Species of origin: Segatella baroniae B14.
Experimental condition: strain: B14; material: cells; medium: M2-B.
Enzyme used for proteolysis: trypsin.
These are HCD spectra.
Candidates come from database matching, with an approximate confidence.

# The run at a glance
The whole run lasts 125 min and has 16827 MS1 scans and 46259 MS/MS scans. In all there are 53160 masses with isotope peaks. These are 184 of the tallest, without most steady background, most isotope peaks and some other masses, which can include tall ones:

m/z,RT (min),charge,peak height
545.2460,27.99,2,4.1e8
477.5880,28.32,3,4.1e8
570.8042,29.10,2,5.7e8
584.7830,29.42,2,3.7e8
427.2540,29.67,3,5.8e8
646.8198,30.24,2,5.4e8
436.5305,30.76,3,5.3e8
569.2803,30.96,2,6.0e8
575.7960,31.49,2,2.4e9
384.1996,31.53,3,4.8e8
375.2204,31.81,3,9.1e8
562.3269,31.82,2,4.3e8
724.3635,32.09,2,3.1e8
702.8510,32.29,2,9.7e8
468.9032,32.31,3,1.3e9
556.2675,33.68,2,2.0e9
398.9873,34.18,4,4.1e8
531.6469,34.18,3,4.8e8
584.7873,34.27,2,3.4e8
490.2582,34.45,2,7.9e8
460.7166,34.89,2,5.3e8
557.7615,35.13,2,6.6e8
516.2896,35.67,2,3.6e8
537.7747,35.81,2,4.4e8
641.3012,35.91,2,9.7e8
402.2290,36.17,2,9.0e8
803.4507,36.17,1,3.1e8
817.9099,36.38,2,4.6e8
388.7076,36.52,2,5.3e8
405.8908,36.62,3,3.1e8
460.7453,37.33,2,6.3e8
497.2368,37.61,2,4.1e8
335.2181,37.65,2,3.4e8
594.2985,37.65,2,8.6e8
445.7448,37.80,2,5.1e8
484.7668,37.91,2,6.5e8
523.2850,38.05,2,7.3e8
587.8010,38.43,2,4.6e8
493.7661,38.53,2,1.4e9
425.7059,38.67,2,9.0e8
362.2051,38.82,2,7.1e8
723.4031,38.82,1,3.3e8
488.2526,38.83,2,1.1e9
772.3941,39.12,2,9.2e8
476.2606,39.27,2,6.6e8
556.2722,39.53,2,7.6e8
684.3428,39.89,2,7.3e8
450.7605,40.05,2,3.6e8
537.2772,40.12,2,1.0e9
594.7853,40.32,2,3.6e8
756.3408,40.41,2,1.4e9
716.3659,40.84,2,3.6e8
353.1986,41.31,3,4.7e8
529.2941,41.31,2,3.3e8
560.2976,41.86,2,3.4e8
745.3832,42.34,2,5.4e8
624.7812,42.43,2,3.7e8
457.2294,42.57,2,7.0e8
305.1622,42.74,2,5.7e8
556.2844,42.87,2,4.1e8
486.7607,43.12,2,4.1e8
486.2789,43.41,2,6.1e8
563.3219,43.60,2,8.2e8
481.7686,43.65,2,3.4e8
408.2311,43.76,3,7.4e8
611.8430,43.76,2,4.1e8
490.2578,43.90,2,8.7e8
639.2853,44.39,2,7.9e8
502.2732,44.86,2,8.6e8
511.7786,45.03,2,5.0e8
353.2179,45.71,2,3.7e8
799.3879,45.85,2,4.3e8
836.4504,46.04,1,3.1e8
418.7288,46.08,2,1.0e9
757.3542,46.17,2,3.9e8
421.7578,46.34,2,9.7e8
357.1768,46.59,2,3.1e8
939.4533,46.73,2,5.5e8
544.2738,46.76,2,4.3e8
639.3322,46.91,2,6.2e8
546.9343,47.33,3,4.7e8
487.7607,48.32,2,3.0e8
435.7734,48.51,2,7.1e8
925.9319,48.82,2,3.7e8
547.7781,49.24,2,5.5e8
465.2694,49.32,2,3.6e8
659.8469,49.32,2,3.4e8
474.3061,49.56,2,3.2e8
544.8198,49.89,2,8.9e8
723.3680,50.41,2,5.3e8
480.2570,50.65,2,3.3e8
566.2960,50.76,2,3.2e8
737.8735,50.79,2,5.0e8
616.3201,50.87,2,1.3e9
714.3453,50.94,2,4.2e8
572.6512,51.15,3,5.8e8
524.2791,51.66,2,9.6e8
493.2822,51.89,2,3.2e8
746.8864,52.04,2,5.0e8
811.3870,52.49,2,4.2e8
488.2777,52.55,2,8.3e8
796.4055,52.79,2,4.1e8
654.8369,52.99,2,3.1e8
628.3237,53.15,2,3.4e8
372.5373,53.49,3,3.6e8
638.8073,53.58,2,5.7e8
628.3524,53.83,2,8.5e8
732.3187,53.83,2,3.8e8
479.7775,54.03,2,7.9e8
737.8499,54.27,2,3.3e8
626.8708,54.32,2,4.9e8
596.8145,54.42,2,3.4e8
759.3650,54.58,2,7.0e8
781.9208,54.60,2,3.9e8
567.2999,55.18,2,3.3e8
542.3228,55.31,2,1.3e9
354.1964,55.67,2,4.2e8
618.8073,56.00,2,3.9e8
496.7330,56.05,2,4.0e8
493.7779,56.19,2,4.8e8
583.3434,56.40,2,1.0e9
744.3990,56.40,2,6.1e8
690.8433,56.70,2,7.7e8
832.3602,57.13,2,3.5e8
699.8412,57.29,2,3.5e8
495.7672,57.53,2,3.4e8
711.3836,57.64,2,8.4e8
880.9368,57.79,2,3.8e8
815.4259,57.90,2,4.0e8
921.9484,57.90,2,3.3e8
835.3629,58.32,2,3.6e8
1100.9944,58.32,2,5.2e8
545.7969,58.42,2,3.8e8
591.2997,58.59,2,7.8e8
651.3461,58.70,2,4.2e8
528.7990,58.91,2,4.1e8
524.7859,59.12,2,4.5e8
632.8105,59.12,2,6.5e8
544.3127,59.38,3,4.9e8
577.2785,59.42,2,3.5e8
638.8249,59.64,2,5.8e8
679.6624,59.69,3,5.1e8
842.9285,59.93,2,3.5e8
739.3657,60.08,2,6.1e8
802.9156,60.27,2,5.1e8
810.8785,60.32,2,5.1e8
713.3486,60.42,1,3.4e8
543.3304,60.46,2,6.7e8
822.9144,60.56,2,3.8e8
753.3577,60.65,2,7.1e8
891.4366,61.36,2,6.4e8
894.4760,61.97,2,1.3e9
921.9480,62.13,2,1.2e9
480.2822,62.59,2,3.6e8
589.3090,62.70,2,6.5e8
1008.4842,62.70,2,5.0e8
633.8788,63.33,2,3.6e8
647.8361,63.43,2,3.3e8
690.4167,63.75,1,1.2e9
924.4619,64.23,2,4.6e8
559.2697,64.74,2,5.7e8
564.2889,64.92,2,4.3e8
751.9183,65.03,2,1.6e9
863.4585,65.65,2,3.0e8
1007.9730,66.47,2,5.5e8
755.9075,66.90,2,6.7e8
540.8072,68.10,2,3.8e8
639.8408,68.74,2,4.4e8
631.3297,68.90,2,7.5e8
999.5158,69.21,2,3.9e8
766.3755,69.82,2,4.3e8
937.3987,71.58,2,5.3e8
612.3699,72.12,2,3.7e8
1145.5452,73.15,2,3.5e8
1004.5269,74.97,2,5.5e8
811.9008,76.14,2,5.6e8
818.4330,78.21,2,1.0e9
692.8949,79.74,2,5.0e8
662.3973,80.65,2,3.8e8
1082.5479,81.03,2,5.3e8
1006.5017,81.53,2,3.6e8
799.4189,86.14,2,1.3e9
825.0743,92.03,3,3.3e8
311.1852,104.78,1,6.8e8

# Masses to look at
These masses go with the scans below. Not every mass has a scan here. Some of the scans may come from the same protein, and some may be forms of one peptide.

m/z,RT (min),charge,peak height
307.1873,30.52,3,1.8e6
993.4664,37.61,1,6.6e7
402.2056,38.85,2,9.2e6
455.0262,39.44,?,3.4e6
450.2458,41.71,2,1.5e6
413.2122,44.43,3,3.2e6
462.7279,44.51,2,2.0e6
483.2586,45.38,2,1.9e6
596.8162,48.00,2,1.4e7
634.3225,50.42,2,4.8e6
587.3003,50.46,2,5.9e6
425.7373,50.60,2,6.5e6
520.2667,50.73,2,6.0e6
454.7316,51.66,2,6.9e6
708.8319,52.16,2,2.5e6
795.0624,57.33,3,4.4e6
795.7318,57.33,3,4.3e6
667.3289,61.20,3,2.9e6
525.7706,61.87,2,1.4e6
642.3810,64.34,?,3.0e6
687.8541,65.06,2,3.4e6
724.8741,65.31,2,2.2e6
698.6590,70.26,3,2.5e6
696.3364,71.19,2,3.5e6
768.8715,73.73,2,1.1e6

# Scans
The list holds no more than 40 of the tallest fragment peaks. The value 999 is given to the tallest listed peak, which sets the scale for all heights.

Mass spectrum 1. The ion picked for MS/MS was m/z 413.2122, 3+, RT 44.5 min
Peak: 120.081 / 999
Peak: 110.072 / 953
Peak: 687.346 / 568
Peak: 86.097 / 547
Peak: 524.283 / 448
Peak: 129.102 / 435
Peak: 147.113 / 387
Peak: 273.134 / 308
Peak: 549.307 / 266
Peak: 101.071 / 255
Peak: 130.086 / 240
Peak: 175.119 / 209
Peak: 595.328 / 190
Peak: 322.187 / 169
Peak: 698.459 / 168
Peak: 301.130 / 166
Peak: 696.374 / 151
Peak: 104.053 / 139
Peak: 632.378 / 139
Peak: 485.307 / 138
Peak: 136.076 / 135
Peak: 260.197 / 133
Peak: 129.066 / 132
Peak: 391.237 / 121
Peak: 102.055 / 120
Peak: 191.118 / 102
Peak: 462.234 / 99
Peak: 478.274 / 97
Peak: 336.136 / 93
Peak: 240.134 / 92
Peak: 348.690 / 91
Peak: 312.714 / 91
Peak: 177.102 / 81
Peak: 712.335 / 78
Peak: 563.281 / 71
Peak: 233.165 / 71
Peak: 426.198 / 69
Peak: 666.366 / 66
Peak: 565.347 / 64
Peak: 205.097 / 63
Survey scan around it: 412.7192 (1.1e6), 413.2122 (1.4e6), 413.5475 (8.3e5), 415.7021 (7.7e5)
Plausible peptides:
1. QKGEEAGFMIK, probability 99%
Source protein: Xylan 1,4-beta-xylosidase (PBR_1276, D8DTM5, Segatella baroniae)
Annotation: 120.081 [b2-H2O++], 86.097 [imm. L/I], 129.102 [y1-H2O], 147.113 [y1], 101.071 [a1], 130.086 [y1-NH3], 595.328 [y5], 104.053 [imm. M], 260.197 [y2], 391.237 [y3], 102.055 [imm. E], 336.136 [GFM internal], 240.134 [b2-NH3], 426.198 [b4-NH3], 666.366 [y6]

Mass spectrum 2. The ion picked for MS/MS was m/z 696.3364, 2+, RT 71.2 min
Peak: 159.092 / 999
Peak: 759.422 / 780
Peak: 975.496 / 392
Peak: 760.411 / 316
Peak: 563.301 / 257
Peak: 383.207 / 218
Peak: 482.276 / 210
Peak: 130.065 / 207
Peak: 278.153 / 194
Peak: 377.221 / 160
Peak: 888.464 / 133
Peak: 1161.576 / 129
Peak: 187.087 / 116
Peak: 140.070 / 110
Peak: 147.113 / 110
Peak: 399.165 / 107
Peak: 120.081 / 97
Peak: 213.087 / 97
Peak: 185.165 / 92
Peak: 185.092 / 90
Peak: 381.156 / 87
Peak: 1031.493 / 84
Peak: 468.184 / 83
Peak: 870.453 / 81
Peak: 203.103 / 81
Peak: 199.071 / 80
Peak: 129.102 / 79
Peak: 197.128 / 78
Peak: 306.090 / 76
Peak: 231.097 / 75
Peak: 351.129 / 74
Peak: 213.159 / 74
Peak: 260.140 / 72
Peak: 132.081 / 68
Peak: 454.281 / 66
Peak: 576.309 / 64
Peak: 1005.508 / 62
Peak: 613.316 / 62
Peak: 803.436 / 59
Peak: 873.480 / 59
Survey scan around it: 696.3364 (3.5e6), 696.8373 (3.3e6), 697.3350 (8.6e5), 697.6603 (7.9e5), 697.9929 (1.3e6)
Plausible peptides:
1. ETWSEPVWVMK, probability 99%
Source protein: Xylan 1,4-beta-xylosidase (PBR_1276, D8DTM5, Segatella baroniae)
Annotation: 159.092 [imm. W], 759.422 [y6], 975.496 [y8], 563.301 [y4], 383.207 [PVW internal], 482.276 [PVWV internal], 278.153 [y2], 377.221 [y3], 888.464 [y7], 1161.576 [y9], 147.113 [y1], 399.165 [b3-H2O], 213.087 [b2-H2O], 870.453 [y7-H2O], 203.103 [a2], 129.102 [y1-H2O], 197.128 [PV internal], 231.097 [b2], 260.140 [y2-H2O], 613.316 [PVWVM internal]

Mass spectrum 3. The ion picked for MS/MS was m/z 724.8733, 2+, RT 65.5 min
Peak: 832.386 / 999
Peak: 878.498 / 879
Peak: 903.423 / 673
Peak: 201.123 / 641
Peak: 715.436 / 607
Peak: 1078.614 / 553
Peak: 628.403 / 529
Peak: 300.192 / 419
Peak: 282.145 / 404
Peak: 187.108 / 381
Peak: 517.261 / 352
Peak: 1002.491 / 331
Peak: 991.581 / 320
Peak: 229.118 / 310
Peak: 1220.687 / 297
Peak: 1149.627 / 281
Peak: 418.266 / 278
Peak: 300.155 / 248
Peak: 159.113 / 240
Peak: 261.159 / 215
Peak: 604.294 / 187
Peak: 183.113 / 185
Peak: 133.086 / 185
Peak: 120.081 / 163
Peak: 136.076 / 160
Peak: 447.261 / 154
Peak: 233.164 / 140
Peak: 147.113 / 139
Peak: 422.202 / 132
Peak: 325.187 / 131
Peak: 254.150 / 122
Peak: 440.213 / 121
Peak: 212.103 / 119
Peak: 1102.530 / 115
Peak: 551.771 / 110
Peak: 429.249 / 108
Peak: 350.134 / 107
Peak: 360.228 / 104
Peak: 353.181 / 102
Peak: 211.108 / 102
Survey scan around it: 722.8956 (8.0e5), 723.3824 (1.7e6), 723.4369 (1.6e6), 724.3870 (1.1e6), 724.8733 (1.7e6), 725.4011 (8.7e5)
Plausible peptides:
1. SVLFVAPMSPDGTK, probability 99%
Source protein: Xylan 1,4-beta-xylosidase (PBR_1276, D8DTM5, Segatella baroniae)
Annotation: 832.386 [y8], 903.423 [y9], 300.192 [b3], 187.108 [b2], 517.261 [y5], 1002.491 [y10], 159.113 [a2], 604.294 [y6], 120.081 [imm. F], 447.261 [b4], 147.113 [y1], 429.249 [b4-H2O], 360.228 [VLF internal]
Another precursor seems to contribute: EVAASLYSPITGIK/2 at m/z 724.90, with 229.118 [b2], 300.155 [b3], 418.266 [y4], 628.403 [y6], 715.436 [y7], 878.498 [y8], 991.581 [y9], 1078.614 [y10], 1220.687 [y12]

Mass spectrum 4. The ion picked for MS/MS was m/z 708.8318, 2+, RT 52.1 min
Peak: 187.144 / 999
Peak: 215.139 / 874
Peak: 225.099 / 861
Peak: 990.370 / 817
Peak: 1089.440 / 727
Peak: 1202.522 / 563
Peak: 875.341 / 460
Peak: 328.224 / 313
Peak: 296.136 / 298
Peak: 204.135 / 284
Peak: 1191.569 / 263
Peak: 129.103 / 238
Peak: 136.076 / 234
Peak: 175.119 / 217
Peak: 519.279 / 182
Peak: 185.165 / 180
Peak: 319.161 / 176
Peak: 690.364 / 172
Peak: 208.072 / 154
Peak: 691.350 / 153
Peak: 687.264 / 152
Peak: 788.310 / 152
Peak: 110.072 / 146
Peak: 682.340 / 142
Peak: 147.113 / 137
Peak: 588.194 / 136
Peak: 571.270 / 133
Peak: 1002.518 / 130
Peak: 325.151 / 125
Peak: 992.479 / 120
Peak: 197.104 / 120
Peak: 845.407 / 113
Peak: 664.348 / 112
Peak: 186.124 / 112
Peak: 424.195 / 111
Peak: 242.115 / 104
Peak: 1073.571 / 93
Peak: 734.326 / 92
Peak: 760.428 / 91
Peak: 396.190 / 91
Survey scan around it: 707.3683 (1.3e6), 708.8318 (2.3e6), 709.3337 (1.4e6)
Plausible peptides:
1. SHAQFYYSLDGK selected as M+1, probability 99%
Source protein: Xylan 1,4-beta-xylosidase (PBR_1276, D8DTM5, Segatella baroniae)
Annotation: 225.099 [b2], 296.136 [b3], 204.135 [y2], 1191.569 [y10], 129.103 [y1-H2O], 136.076 [imm. Y], 519.279 [y5], 319.161 [y3], 110.072 [imm. H], 682.340 [y6], 147.113 [y1], 992.479 [y8], 197.104 [a2], 845.407 [y7], 186.124 [y2-H2O], 424.195 [b4], 734.326 [b6]

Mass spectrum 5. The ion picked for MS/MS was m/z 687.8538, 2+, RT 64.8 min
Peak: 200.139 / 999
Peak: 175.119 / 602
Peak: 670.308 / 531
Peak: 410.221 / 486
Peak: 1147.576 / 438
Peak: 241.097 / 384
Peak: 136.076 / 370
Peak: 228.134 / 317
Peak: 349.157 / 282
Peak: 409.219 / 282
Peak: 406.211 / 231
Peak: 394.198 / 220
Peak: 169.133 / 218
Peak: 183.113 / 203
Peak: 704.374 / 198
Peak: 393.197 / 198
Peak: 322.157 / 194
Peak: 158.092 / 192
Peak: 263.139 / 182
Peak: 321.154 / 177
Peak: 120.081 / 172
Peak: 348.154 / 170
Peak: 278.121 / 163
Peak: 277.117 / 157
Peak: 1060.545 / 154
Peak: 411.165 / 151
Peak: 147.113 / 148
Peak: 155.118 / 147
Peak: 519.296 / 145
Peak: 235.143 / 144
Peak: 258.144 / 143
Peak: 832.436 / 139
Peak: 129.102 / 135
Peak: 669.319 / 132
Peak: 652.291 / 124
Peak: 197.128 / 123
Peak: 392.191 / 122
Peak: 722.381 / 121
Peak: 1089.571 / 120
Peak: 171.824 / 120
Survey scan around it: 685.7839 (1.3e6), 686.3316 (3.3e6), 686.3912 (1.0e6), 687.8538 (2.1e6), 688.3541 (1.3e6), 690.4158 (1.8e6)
Plausible peptides:
1. NLSDLQNALMQK, probability 99%
Source protein: Xylan 1,4-beta-xylosidase (PBR_1276, D8DTM5, Segatella baroniae)
Annotation: 200.139 [a2], 1147.576 [y10], 228.134 [b2], 406.211 [y3], 704.374 [y6], 1060.545 [y9], 147.113 [y1], 519.296 [y4], 258.144 [y2-NH3], 832.436 [y7], 129.102 [y1-H2O]

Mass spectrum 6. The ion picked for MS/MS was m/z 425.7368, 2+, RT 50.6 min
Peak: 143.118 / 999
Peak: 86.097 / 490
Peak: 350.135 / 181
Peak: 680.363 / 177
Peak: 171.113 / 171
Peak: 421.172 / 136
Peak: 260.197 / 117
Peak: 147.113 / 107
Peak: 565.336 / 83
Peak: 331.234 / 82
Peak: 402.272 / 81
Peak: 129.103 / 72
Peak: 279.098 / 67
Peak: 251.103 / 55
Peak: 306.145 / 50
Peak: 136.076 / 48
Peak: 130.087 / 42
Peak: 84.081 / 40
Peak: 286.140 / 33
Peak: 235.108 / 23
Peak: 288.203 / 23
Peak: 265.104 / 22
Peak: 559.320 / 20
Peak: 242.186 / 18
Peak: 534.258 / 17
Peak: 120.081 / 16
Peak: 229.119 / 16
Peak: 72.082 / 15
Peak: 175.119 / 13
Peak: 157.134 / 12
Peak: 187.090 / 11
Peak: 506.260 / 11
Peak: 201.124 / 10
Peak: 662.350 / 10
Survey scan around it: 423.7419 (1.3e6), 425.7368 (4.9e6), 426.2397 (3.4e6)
Plausible peptides:
1. GLDYAALK, probability 99%
Source protein: Xylan 1,4-beta-xylosidase (PBR_1276, D8DTM5, Segatella baroniae)
Annotation: 143.118 [a2], 86.097 [imm. L/I], 350.135 [DYA internal], 680.363 [y6], 171.113 [b2], 421.172 [DYAA internal], 260.197 [y2], 147.113 [y1], 565.336 [y5], 331.234 [y3], 402.272 [y4], 129.103 [y1-H2O], 279.098 [DY internal], 251.103 [DY-CO internal], 306.145 [YAA internal], 136.076 [imm. Y], 130.087 [y1-NH3], 84.081 [imm. K-NH3], 286.140 [b3], 235.108 [YA internal], 242.186 [y2-H2O], 229.119 [LD internal], 201.124 [LD-CO internal], 662.350 [y6-H2O]

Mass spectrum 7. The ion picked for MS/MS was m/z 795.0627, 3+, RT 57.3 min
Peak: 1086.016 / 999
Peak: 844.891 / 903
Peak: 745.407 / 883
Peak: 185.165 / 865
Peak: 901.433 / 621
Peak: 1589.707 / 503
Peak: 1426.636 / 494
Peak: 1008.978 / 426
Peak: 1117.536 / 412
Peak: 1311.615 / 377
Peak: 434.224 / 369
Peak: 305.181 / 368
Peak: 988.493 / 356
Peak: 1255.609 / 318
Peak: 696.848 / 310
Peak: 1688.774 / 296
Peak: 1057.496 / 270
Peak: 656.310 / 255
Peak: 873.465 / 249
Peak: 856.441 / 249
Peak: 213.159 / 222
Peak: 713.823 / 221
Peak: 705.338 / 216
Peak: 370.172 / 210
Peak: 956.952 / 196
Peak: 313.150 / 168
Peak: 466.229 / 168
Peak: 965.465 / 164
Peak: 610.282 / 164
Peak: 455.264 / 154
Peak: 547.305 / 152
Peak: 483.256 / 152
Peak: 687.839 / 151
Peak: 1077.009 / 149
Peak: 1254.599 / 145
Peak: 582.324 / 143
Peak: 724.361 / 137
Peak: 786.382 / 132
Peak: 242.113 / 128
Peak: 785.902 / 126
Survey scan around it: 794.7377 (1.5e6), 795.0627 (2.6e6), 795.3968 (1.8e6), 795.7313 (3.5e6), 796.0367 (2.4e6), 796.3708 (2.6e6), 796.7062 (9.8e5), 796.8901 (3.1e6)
Plausible peptides:
1. VIGPSQIVYDGHEDQPTIEGTK, probability 99%
Source protein: Xylan 1,4-beta-xylosidase (PBR_1276, D8DTM5, Segatella baroniae)
Annotation: 1086.016 [y20++], 844.891 [y15++], 745.407 [y7], 185.165 [a2], 901.433 [y16++], 1589.707 [y14], 1426.636 [y13], 1008.978 [y18++], 1117.536 [y10], 1311.615 [y12], 434.224 [y4], 305.181 [y3], 988.493 [y9], 1688.774 [y15], 1057.496 [y19++], 656.310 [y12++], 873.465 [y8], 856.441 [y8-NH3], 213.159 [b2], 713.823 [y13++], 705.338 [y19+++], 370.172 [GPSQ internal], 956.952 [y17-NH3++], 313.150 [PSQ internal], 965.465 [y17++], 547.305 [y5], 1077.009 [y20-H2O++], 1254.599 [y11], 582.324 [b6], 242.113 [GPS internal]

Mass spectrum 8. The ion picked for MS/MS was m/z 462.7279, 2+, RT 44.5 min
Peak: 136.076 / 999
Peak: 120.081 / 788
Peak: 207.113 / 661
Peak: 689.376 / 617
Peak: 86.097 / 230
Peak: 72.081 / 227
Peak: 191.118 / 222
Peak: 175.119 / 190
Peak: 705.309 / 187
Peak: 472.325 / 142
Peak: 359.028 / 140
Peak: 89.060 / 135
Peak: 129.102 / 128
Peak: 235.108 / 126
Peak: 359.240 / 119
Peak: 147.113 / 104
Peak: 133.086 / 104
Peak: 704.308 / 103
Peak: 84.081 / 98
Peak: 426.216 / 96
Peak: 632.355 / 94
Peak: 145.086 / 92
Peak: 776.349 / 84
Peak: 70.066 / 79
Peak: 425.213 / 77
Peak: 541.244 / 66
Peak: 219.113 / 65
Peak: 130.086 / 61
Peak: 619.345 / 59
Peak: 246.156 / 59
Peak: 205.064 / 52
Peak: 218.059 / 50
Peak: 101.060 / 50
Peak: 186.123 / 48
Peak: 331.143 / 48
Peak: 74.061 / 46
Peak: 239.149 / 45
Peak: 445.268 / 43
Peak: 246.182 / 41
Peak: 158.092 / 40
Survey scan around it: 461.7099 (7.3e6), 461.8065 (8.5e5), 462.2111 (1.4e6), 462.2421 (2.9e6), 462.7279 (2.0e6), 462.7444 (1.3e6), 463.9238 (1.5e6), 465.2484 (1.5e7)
Plausible peptides:
1. M(ox)GTPFEVK, probability 99%
Source protein: Xylan 1,4-beta-xylosidase (PBR_1276, D8DTM5, Segatella baroniae)
Annotation: 120.081 [imm. F], 72.081 [imm. V], 129.102 [y1-H2O], 147.113 [y1], 84.081 [imm. K-NH3], 70.066 [imm. P], 130.086 [y1-NH3], 619.345 [y5], 205.064 [b2], 74.061 [imm. T], 246.182 [y2]
Another precursor seems to contribute: AYGC(cam)IIAR/2 at m/z 462.24, with 175.119 [y1], 235.108 [b2], 246.156 [y2], 359.240 [y3], 472.325 [y4], 632.355 [y5], 689.376 [y6]

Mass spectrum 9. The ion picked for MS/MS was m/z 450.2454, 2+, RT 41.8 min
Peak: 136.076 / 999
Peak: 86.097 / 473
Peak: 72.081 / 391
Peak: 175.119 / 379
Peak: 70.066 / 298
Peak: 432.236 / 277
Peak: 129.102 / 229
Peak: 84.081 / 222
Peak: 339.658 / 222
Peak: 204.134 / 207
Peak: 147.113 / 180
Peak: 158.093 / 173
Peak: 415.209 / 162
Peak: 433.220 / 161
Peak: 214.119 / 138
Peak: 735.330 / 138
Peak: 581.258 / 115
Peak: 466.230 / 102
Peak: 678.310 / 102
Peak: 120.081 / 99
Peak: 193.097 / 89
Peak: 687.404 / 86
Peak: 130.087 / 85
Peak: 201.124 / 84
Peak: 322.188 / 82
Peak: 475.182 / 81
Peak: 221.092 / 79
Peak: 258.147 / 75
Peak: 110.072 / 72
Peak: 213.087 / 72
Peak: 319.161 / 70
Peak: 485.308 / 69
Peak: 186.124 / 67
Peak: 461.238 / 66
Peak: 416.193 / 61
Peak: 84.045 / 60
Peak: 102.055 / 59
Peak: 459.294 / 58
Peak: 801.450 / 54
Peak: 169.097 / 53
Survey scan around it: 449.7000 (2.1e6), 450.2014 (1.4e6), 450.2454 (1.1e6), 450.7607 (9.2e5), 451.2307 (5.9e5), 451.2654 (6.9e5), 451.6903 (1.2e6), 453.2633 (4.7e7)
Plausible peptides:
1. ADLDPQLK, probability 60%
Source protein: Putative penicillin-binding protein, D-alanyl-D-alanine carboxypeptidase (PBR_1959, D8DWC9, Segatella baroniae), if the peptide is right
Annotation: 86.097 [imm. L/I], 70.066 [imm. P], 129.102 [y1-H2O], 84.081 [imm. K-NH3], 147.113 [y1], 130.087 [y1-NH3], 485.308 [y4], 84.045 [imm. Q-NH3]

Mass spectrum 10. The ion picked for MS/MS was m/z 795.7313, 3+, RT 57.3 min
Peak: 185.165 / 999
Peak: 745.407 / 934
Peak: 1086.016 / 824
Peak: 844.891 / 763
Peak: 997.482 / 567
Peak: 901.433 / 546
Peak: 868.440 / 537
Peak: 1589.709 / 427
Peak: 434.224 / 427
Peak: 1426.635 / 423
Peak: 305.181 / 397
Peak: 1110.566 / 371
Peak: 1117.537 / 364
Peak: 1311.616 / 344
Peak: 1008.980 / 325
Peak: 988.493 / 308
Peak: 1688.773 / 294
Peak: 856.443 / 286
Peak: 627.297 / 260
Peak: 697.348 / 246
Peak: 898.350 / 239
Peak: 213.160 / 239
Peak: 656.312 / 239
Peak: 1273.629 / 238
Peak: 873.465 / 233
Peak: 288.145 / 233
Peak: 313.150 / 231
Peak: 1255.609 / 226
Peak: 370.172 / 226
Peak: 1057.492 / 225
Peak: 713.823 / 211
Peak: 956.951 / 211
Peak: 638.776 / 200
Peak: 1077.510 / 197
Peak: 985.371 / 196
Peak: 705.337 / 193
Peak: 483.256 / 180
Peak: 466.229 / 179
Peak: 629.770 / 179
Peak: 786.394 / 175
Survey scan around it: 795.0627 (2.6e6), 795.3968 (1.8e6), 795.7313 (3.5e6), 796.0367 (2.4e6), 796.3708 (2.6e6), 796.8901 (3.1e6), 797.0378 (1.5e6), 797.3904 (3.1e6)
Plausible peptides:
1. VIGPSQIVYDGHEDQPTIEGTK selected as M+2, probability 99%
Source protein: Xylan 1,4-beta-xylosidase (PBR_1276, D8DTM5, Segatella baroniae)
Annotation: 185.165 [a2], 745.407 [y7], 1086.016 [y20++], 844.891 [y15++], 901.433 [y16++], 1589.709 [y14], 434.224 [y4], 1426.635 [y13], 305.181 [y3], 1117.537 [y10], 1311.616 [y12], 1008.980 [y18++], 988.493 [y9], 1688.773 [y15], 856.443 [y8-NH3], 213.160 [b2], 656.312 [y12++], 873.465 [y8], 313.150 [PSQ internal], 370.172 [GPSQ internal], 713.823 [y13++], 956.951 [y17-NH3++], 1077.510 [y20-NH3++], 705.337 [y19+++]

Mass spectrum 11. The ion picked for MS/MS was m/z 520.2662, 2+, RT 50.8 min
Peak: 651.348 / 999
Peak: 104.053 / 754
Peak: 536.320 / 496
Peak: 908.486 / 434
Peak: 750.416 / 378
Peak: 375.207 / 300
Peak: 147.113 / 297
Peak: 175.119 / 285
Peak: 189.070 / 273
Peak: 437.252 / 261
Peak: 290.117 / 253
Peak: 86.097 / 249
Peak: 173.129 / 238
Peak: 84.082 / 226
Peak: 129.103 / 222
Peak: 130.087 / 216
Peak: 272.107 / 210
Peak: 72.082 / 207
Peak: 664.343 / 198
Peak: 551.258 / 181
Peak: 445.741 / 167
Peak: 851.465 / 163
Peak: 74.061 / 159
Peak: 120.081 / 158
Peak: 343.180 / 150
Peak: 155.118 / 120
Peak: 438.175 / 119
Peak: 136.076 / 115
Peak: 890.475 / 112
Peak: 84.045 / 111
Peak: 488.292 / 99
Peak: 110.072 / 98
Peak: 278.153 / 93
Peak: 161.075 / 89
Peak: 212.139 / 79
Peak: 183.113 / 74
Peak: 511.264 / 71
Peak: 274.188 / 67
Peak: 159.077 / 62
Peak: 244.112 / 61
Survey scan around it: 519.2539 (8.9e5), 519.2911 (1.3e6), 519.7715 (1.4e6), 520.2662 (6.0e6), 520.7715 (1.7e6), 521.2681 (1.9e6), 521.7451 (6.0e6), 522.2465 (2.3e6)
Plausible peptides:
1. MGTVDVYVR, probability 99%
Source protein: Xylan 1,4-beta-xylosidase (PBR_1276, D8DTM5, Segatella baroniae)
Annotation: 651.348 [y5], 104.053 [imm. M], 536.320 [y4], 908.486 [y8], 750.416 [y6], 175.119 [y1], 189.070 [b2], 437.252 [y3], 290.117 [b3], 272.107 [b3-H2O], 72.082 [imm. V], 445.741 [y8-H2O++], 851.465 [y7], 74.061 [imm. T], 136.076 [imm. Y], 890.475 [y8-H2O], 161.075 [a2], 511.264 [precursor-H2O++], 274.188 [y2], 159.077 [GT internal]

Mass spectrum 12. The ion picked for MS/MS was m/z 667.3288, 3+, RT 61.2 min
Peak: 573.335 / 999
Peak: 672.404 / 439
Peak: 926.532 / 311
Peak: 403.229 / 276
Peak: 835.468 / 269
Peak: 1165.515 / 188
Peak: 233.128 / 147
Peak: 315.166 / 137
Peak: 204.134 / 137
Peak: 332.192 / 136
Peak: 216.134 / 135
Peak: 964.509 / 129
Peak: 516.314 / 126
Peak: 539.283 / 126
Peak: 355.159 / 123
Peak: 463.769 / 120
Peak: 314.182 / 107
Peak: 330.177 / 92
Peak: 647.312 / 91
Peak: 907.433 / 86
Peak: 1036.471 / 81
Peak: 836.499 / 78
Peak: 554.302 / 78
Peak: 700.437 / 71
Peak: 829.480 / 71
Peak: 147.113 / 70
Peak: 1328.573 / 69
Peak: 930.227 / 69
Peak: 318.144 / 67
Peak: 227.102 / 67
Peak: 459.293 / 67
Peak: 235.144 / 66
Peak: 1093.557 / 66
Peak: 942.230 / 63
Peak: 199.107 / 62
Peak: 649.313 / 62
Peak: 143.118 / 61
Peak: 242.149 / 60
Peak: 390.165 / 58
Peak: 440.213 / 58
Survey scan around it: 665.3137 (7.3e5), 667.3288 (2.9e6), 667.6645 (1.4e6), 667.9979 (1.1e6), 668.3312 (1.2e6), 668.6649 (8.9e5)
Plausible peptides:
1. SKNPYGPYEEYVGLAQGK, probability 99%
Source protein: Xylan 1,4-beta-xylosidase (PBR_1276, D8DTM5, Segatella baroniae)
Annotation: 573.335 [y6], 672.404 [y7], 403.229 [y4], 835.468 [y8], 1165.515 [b10], 315.166 [y3-NH3], 204.134 [y2], 332.192 [y3], 216.134 [b2], 964.509 [y9], 516.314 [y5], 314.182 [y3-H2O], 330.177 [b3], 647.312 [b6], 907.433 [b8], 1036.471 [b9], 147.113 [y1], 1328.573 [b11], 318.144 [PYG internal], 1093.557 [y10], 199.107 [b2-NH3], 242.149 [GLA internal], 390.165 [PYE internal]

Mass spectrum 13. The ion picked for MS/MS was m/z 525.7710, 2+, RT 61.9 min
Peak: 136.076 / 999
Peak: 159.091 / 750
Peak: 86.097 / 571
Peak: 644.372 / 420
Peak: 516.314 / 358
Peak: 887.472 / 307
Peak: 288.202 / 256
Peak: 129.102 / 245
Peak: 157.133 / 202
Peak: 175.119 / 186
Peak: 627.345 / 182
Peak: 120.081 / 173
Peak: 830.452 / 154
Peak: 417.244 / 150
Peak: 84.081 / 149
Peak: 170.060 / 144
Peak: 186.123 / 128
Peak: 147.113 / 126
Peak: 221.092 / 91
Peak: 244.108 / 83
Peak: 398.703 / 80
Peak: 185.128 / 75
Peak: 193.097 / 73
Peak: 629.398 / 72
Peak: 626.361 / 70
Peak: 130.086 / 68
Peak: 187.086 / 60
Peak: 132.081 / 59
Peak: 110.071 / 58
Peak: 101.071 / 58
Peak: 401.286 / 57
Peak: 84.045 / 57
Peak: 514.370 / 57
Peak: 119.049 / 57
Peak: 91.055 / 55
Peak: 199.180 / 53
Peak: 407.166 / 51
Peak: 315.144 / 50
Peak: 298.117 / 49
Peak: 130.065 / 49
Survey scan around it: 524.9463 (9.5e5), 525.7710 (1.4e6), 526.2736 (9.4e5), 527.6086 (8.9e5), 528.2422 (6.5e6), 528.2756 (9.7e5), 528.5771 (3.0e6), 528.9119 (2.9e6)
Plausible peptides:
1. YGWQVELR, probability 99%
Source protein: Xylan 1,4-beta-xylosidase (PBR_1276, D8DTM5, Segatella baroniae)
Annotation: 136.076 [imm. Y], 159.091 [imm. W], 86.097 [imm. L/I], 644.372 [y5], 516.314 [y4], 887.472 [y7], 288.202 [y2], 175.119 [y1], 627.345 [y5-NH3], 830.452 [y6], 417.244 [y3], 221.092 [b2], 244.108 [GW internal], 193.097 [a2], 626.361 [y5-H2O], 101.071 [imm. Q], 84.045 [imm. E-H2O], 315.144 [WQ internal]

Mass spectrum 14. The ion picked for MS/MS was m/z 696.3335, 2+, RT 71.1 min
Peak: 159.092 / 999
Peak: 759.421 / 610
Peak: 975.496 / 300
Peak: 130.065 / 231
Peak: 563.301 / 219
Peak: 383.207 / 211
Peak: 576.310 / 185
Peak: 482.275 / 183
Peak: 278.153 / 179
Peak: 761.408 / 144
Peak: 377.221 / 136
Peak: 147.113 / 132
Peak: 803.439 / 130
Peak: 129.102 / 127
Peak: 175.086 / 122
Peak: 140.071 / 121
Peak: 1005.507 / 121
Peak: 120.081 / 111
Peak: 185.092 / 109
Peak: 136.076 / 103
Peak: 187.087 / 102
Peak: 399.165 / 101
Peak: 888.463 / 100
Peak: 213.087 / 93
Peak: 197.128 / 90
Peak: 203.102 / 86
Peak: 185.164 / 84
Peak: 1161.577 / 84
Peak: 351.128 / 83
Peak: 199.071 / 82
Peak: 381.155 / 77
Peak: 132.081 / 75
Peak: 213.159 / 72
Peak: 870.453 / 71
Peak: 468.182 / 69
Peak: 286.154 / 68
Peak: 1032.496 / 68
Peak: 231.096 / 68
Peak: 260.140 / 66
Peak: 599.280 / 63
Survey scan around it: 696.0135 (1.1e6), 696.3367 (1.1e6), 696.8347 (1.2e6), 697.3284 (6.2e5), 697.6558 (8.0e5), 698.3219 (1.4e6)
Same precursor as scan 2 and at about the same time. Recurring here: scan 2's y1, y2, y3, y4, y6, y7, y8 and y9.
Plausible peptides:
1. ETWSEPVWVMK, probability 99%
Source protein: Xylan 1,4-beta-xylosidase (PBR_1276, D8DTM5, Segatella baroniae)
Annotation: 159.092 [imm. W], 759.421 [y6], 975.496 [y8], 563.301 [y4], 383.207 [PVW internal], 482.275 [PVWV internal], 278.153 [y2], 377.221 [y3], 147.113 [y1], 129.102 [y1-H2O], 399.165 [b3-H2O], 888.463 [y7], 213.087 [b2-H2O], 197.128 [PV internal], 203.102 [a2], 1161.577 [y9], 870.453 [y7-H2O], 286.154 [VW internal], 231.096 [b2], 260.140 [y2-H2O]

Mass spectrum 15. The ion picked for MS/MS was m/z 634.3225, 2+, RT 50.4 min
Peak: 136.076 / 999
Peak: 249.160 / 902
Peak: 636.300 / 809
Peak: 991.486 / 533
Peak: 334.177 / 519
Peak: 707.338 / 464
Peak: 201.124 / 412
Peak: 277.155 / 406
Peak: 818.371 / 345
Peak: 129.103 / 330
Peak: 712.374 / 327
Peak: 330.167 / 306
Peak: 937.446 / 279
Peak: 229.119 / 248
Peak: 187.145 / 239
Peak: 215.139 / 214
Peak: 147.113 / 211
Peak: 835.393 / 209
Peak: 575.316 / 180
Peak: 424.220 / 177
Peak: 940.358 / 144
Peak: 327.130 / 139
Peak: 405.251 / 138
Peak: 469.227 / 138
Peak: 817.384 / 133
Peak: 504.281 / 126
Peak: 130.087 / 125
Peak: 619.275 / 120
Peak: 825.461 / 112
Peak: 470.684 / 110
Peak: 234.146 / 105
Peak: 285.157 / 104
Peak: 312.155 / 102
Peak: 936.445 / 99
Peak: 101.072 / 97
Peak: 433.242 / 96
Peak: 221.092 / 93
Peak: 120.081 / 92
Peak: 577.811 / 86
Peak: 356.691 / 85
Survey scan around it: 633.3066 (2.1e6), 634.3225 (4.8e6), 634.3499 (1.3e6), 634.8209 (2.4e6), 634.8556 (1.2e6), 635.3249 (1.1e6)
Plausible peptides:
1. LYGVQAPDNYK, probability 90%
Source protein: Xylan 1,4-beta-xylosidase (PBR_1276, D8DTM5, Segatella baroniae)
Annotation: 136.076 [imm. Y], 249.160 [a2], 636.300 [y5], 991.486 [y9], 334.177 [b3], 707.338 [y6], 277.155 [b2], 818.371 [y7-NH3], 129.103 [y1-H2O], 712.374 [b7-NH3], 147.113 [y1], 835.393 [y7], 424.220 [y3], 327.130 [PDN internal], 405.251 [a4], 817.384 [y7-H2O], 130.087 [y1-NH3], 619.275 [y5-NH3], 285.157 [GVQ internal], 101.072 [imm. Q], 433.242 [b4], 221.092 [YG internal]
Another precursor seems to contribute: LTDLLHAAGGATK/2 at m/z 634.35, with 215.139 [b2], 330.167 [b3], 504.281 [y6], 575.316 [y7], 825.461 [y9]

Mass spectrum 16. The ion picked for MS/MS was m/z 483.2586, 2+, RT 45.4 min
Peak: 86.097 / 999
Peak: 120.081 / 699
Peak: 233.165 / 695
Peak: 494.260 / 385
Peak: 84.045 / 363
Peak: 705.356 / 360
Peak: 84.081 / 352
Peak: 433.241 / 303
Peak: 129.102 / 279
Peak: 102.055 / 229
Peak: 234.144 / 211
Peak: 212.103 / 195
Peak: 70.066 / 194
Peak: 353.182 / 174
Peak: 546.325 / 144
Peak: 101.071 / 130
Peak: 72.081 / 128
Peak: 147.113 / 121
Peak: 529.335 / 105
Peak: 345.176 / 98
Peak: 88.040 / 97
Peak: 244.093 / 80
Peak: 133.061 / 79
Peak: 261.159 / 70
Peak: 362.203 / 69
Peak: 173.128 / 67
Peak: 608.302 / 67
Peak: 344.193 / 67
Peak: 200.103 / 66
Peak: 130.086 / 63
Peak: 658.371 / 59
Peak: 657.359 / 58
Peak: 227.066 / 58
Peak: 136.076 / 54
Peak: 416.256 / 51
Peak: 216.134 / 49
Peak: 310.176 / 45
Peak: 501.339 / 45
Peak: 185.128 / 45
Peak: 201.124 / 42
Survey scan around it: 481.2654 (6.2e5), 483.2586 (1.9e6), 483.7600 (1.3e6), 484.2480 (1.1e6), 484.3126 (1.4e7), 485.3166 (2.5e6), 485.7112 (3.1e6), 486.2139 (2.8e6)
Plausible peptides:
1. FIPNPSYK, probability 99%
Source protein: Xylan 1,4-beta-xylosidase (PBR_1276, D8DTM5, Segatella baroniae)
Annotation: 86.097 [imm. L/I], 120.081 [imm. F], 233.165 [a2], 494.260 [y4], 705.356 [y6], 84.081 [imm. K-NH3], 129.102 [y1-H2O], 212.103 [PN internal], 70.066 [imm. P], 353.182 [y6++], 147.113 [y1], 261.159 [b2], 608.302 [y5], 130.086 [y1-NH3], 136.076 [imm. Y], 310.176 [y2]

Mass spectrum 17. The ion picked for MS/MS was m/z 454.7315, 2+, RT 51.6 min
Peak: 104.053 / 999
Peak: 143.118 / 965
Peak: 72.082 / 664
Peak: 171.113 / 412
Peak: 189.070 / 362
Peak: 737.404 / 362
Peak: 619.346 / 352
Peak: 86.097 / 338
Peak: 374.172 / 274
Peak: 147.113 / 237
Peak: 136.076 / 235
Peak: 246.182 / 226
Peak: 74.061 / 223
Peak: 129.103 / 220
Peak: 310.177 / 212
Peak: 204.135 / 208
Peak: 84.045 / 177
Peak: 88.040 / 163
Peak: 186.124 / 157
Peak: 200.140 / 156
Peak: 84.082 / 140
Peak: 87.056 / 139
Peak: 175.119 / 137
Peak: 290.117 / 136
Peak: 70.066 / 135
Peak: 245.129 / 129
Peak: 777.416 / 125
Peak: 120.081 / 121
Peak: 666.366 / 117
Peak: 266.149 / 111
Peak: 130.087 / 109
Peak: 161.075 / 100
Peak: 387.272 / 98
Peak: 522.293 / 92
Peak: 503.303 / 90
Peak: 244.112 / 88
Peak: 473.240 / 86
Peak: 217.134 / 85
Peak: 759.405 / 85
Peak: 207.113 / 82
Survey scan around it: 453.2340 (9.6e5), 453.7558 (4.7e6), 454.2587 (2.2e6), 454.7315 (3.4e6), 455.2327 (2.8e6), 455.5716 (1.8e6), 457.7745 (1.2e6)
Relative to scan 8, this peptide measures about 15.99 Da lighter. The peaks in common include scan 8's y1, y2 and y5. Moved by the same mass: scan 8's b2 to 189.070.
Plausible peptides:
1. MGTPFEVK, probability 99%
Source protein: Xylan 1,4-beta-xylosidase (PBR_1276, D8DTM5, Segatella baroniae)
Annotation: 104.053 [imm. M], 72.082 [imm. V], 189.070 [b2], 619.346 [y5], 374.172 [PFE internal], 147.113 [y1], 246.182 [y2], 74.061 [imm. T], 129.103 [y1-H2O], 310.177 [y5++], 84.045 [imm. E-H2O], 84.082 [imm. K-NH3], 290.117 [b3], 70.066 [imm. P], 245.129 [PF internal], 777.416 [y7], 120.081 [imm. F], 130.087 [y1-NH3], 161.075 [a2], 522.293 [y4], 473.240 [PFEV internal], 217.134 [PF-CO internal], 759.405 [y7-H2O]

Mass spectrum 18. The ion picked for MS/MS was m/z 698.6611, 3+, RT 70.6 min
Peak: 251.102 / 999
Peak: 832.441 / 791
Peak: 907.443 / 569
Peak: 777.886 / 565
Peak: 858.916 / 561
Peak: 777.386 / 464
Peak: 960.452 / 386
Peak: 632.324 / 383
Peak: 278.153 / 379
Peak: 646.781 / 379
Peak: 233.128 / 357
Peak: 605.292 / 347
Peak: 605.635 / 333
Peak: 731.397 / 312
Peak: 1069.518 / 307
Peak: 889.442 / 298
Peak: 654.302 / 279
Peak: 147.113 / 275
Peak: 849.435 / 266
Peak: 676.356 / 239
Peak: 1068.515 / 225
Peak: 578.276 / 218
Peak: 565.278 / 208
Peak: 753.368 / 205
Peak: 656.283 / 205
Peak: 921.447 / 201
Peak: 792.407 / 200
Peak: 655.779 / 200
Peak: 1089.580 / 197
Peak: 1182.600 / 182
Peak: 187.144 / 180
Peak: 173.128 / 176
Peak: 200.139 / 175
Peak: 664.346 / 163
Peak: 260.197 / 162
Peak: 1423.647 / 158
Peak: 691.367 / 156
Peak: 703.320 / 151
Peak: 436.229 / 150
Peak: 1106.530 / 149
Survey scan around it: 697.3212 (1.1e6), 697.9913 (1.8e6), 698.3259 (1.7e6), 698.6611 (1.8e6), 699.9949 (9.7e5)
Plausible peptides: unassigned

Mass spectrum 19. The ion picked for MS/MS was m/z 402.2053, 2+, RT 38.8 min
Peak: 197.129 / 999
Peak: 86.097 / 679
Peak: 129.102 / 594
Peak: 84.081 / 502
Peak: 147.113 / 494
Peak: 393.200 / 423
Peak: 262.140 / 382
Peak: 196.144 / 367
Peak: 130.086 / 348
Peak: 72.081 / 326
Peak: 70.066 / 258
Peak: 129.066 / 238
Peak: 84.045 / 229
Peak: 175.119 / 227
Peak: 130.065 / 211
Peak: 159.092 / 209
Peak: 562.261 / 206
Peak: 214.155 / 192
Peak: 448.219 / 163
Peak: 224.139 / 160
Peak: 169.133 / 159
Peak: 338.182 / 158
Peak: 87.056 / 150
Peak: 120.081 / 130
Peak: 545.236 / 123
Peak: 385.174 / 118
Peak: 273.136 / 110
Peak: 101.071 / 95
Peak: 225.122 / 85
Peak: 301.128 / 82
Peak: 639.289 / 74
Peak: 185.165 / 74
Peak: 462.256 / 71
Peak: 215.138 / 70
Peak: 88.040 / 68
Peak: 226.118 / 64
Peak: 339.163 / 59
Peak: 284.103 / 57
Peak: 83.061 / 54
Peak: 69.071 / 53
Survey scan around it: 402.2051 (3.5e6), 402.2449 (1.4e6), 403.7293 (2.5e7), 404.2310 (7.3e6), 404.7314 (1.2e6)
Plausible peptides: unassigned

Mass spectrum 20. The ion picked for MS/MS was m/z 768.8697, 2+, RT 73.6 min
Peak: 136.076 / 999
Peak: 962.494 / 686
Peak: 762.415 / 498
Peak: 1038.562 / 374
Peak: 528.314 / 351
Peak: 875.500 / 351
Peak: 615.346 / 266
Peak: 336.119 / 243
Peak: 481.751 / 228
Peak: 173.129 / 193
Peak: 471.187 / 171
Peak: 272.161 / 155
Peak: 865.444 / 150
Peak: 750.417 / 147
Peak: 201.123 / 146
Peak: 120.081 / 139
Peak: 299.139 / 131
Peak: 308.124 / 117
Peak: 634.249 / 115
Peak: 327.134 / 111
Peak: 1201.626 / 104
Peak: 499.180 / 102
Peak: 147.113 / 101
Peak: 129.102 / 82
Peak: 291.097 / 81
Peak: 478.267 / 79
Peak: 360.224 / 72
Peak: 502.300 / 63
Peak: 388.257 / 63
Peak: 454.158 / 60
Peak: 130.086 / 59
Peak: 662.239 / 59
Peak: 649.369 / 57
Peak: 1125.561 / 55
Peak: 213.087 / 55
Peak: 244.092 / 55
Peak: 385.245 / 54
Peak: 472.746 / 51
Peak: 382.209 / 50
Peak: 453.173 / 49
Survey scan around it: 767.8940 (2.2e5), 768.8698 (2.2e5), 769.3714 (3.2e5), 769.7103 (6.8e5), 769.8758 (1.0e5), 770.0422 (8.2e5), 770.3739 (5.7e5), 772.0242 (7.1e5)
Plausible peptides:
1. N(deam)GYYYIFSPAGGVK, probability 98%
Source protein: Xylan 1,4-beta-xylosidase (PBR_1276, D8DTM5, Segatella baroniae)
Annotation: 136.076 [imm. Y], 762.415 [y8], 1038.562 [y10], 528.314 [y6], 875.500 [y9], 615.346 [y7], 336.119 [b3], 471.187 [a4], 120.081 [imm. F], 299.139 [YY-CO internal], 308.124 [a3], 327.134 [YY internal], 1201.626 [y11], 499.180 [b4], 147.113 [y1], 129.102 [y1-H2O], 360.224 [y4], 130.086 [y1-NH3], 382.209 [PAGGV internal]

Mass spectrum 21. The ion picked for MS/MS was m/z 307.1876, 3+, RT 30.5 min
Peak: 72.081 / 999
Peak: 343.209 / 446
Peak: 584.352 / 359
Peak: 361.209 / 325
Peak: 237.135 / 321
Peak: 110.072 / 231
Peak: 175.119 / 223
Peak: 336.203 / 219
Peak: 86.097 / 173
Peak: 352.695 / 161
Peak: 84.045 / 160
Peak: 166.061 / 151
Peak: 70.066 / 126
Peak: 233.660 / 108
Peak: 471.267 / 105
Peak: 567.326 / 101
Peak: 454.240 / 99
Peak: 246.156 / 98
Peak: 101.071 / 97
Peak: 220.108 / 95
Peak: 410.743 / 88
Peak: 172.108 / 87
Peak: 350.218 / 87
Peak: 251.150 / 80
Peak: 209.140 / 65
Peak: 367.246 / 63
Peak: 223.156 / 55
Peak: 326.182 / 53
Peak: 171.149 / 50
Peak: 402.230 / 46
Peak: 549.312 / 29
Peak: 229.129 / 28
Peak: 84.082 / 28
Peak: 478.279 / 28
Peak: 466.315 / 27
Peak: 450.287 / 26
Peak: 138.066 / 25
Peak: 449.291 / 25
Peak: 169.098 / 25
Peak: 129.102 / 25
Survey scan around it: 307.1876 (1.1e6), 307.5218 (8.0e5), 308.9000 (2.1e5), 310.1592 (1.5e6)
Plausible peptides:
1. VVHLQPAR, probability 99%
Source protein: Xylan 1,4-beta-xylosidase (PBR_1276, D8DTM5, Segatella baroniae)
Annotation: 72.081 [imm. V], 343.209 [y3], 584.352 [y5], 361.209 [y6++], 237.135 [VH internal], 110.072 [imm. H], 175.119 [y1], 336.203 [b3], 86.097 [imm. L/I], 352.695 [y6-NH3++], 84.045 [imm. Q-NH3], 70.066 [imm. P], 471.267 [y4], 567.326 [y5-NH3], 454.240 [y4-NH3], 246.156 [y2], 101.071 [imm. Q], 410.743 [y7++], 172.108 [y3++], 350.218 [VHL internal], 251.150 [HL internal], 209.140 [VH-CO internal], 223.156 [HL-CO internal], 326.182 [y3-NH3], 171.149 [a2], 402.230 [y7-NH3++], 229.129 [y2-NH3], 478.279 [VHLQ internal], 449.291 [b4], 169.098 [PA internal]

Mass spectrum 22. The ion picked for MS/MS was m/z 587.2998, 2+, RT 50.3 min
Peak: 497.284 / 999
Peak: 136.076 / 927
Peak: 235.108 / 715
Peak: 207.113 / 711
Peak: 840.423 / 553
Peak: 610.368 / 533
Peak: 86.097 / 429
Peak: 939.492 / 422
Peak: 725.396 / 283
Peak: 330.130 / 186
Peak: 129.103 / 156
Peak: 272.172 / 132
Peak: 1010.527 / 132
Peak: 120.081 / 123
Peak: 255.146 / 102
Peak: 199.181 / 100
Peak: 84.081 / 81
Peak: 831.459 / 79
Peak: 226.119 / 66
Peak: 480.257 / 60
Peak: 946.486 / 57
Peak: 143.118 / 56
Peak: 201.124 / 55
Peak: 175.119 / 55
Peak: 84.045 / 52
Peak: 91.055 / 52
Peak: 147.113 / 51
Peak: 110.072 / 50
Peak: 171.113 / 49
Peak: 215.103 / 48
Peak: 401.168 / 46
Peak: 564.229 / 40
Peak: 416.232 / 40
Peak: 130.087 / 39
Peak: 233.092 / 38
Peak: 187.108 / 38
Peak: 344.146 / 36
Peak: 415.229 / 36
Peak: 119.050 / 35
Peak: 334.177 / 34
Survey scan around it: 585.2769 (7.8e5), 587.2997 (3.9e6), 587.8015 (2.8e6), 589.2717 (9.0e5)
Plausible peptides:
1. YAVDDIPQPR, probability 99%
Source protein: Xylan 1,4-beta-xylosidase (PBR_1276, D8DTM5, Segatella baroniae)
Annotation: 497.284 [y4], 136.076 [imm. Y], 235.108 [b2], 207.113 [a2], 840.423 [y7], 610.368 [y5], 86.097 [imm. L/I], 939.492 [y8], 725.396 [y6], 330.130 [VDD internal], 272.172 [y2], 1010.527 [y9], 255.146 [y2-NH3], 226.119 [PQ internal], 480.257 [y4-NH3], 143.118 [AV-CO internal], 175.119 [y1], 84.045 [imm. Q-NH3], 171.113 [AV internal], 215.103 [VD internal], 401.168 [AVDD internal], 564.229 [b5], 187.108 [VD-CO internal], 344.146 [DDI internal], 334.177 [b3]

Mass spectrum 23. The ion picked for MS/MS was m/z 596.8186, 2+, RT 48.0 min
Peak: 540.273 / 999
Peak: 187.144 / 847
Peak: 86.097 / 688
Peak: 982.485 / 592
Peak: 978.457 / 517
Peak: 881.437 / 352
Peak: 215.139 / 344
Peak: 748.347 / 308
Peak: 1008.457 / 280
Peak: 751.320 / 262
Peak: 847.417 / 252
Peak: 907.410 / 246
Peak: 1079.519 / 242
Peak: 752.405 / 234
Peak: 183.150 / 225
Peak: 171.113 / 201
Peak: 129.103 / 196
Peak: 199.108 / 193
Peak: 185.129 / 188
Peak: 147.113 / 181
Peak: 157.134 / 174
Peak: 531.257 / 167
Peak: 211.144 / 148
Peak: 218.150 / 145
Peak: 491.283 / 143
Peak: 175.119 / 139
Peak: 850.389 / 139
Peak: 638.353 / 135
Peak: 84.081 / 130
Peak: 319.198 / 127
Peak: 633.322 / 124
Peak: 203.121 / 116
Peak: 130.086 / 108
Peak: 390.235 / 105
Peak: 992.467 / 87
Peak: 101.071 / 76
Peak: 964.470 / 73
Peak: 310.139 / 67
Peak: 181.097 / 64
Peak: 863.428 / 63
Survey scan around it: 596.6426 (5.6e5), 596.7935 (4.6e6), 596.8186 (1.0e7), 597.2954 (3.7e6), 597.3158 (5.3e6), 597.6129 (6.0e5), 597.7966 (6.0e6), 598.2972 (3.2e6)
Plausible peptides:
1. LPTENFTATAK, probability 90%
Source protein: Xylan 1,4-beta-xylosidase (PBR_1276, D8DTM5, Segatella baroniae)
Annotation: 540.273 [y10++], 86.097 [imm. L/I], 982.485 [y9], 881.437 [y8], 183.150 [a2], 171.113 [PT-CO internal], 129.103 [y1-H2O], 199.108 [PT internal], 147.113 [y1], 211.144 [b2], 218.150 [y2], 491.283 [y5], 638.353 [y6], 84.081 [imm. K-NH3], 319.198 [y3], 130.086 [y1-NH3], 390.235 [y4], 964.470 [y9-H2O], 181.097 [PT-H2O internal], 863.428 [y8-H2O]

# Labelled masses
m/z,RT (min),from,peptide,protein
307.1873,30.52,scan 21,VVHLQPAR,"Xylan 1,4-beta-xylosidase (D8DTM5)"
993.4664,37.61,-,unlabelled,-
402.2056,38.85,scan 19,unlabelled,-
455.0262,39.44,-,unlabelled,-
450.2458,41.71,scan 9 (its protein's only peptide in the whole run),ADLDPQLK (uncertain),"Putative penicillin-binding protein, D-alanyl-D-alanine carboxypeptidase (D8DWC9), if the peptide is right (rests on one peptide)"
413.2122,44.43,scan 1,QKGEEAGFMIK,"Xylan 1,4-beta-xylosidase (D8DTM5)"
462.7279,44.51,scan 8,M(ox)GTPFEVK,"Xylan 1,4-beta-xylosidase (D8DTM5)"
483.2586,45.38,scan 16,FIPNPSYK,"Xylan 1,4-beta-xylosidase (D8DTM5)"
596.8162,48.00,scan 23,LPTENFTATAK,"Xylan 1,4-beta-xylosidase (D8DTM5)"
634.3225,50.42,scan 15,LYGVQAPDNYK,"Xylan 1,4-beta-xylosidase (D8DTM5)"
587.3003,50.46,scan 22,YAVDDIPQPR,"Xylan 1,4-beta-xylosidase (D8DTM5)"
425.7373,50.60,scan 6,GLDYAALK,"Xylan 1,4-beta-xylosidase (D8DTM5)"
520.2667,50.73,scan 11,MGTVDVYVR,"Xylan 1,4-beta-xylosidase (D8DTM5)"
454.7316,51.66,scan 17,MGTPFEVK,"Xylan 1,4-beta-xylosidase (D8DTM5)"
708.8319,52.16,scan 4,SHAQFYYSLDGK selected as M+1,"Xylan 1,4-beta-xylosidase (D8DTM5)"
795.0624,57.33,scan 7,VIGPSQIVYDGHEDQPTIEGTK,"Xylan 1,4-beta-xylosidase (D8DTM5)"
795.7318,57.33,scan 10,VIGPSQIVYDGHEDQPTIEGTK selected as M+2,"Xylan 1,4-beta-xylosidase (D8DTM5)"
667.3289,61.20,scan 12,SKNPYGPYEEYVGLAQGK,"Xylan 1,4-beta-xylosidase (D8DTM5)"
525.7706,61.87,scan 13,YGWQVELR,"Xylan 1,4-beta-xylosidase (D8DTM5)"
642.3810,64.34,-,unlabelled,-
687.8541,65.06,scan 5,NLSDLQNALMQK,"Xylan 1,4-beta-xylosidase (D8DTM5)"
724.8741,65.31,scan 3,SVLFVAPMSPDGTK,"Xylan 1,4-beta-xylosidase (D8DTM5)"
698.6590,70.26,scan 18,unlabelled,-
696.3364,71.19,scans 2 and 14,ETWSEPVWVMK,"Xylan 1,4-beta-xylosidase (D8DTM5)"
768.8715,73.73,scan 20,N(deam)GYYYIFSPAGGVK,"Xylan 1,4-beta-xylosidase (D8DTM5)"

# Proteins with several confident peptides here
- Scans 1, 2, 3, 4, 5, 6, 7, 8, 10, 11, 12, 13, 14, 15, 16, 17, 20, 21, 22 and 23: 17 peptides of Xylan 1,4-beta-xylosidase (PBR_1276, D8DTM5, Segatella baroniae). These scans cover residues 145-155, 187-222, 227-266, 299-306, 380-413, 416-442, 487-505, 519-530 and 535-542 of its 576 residues.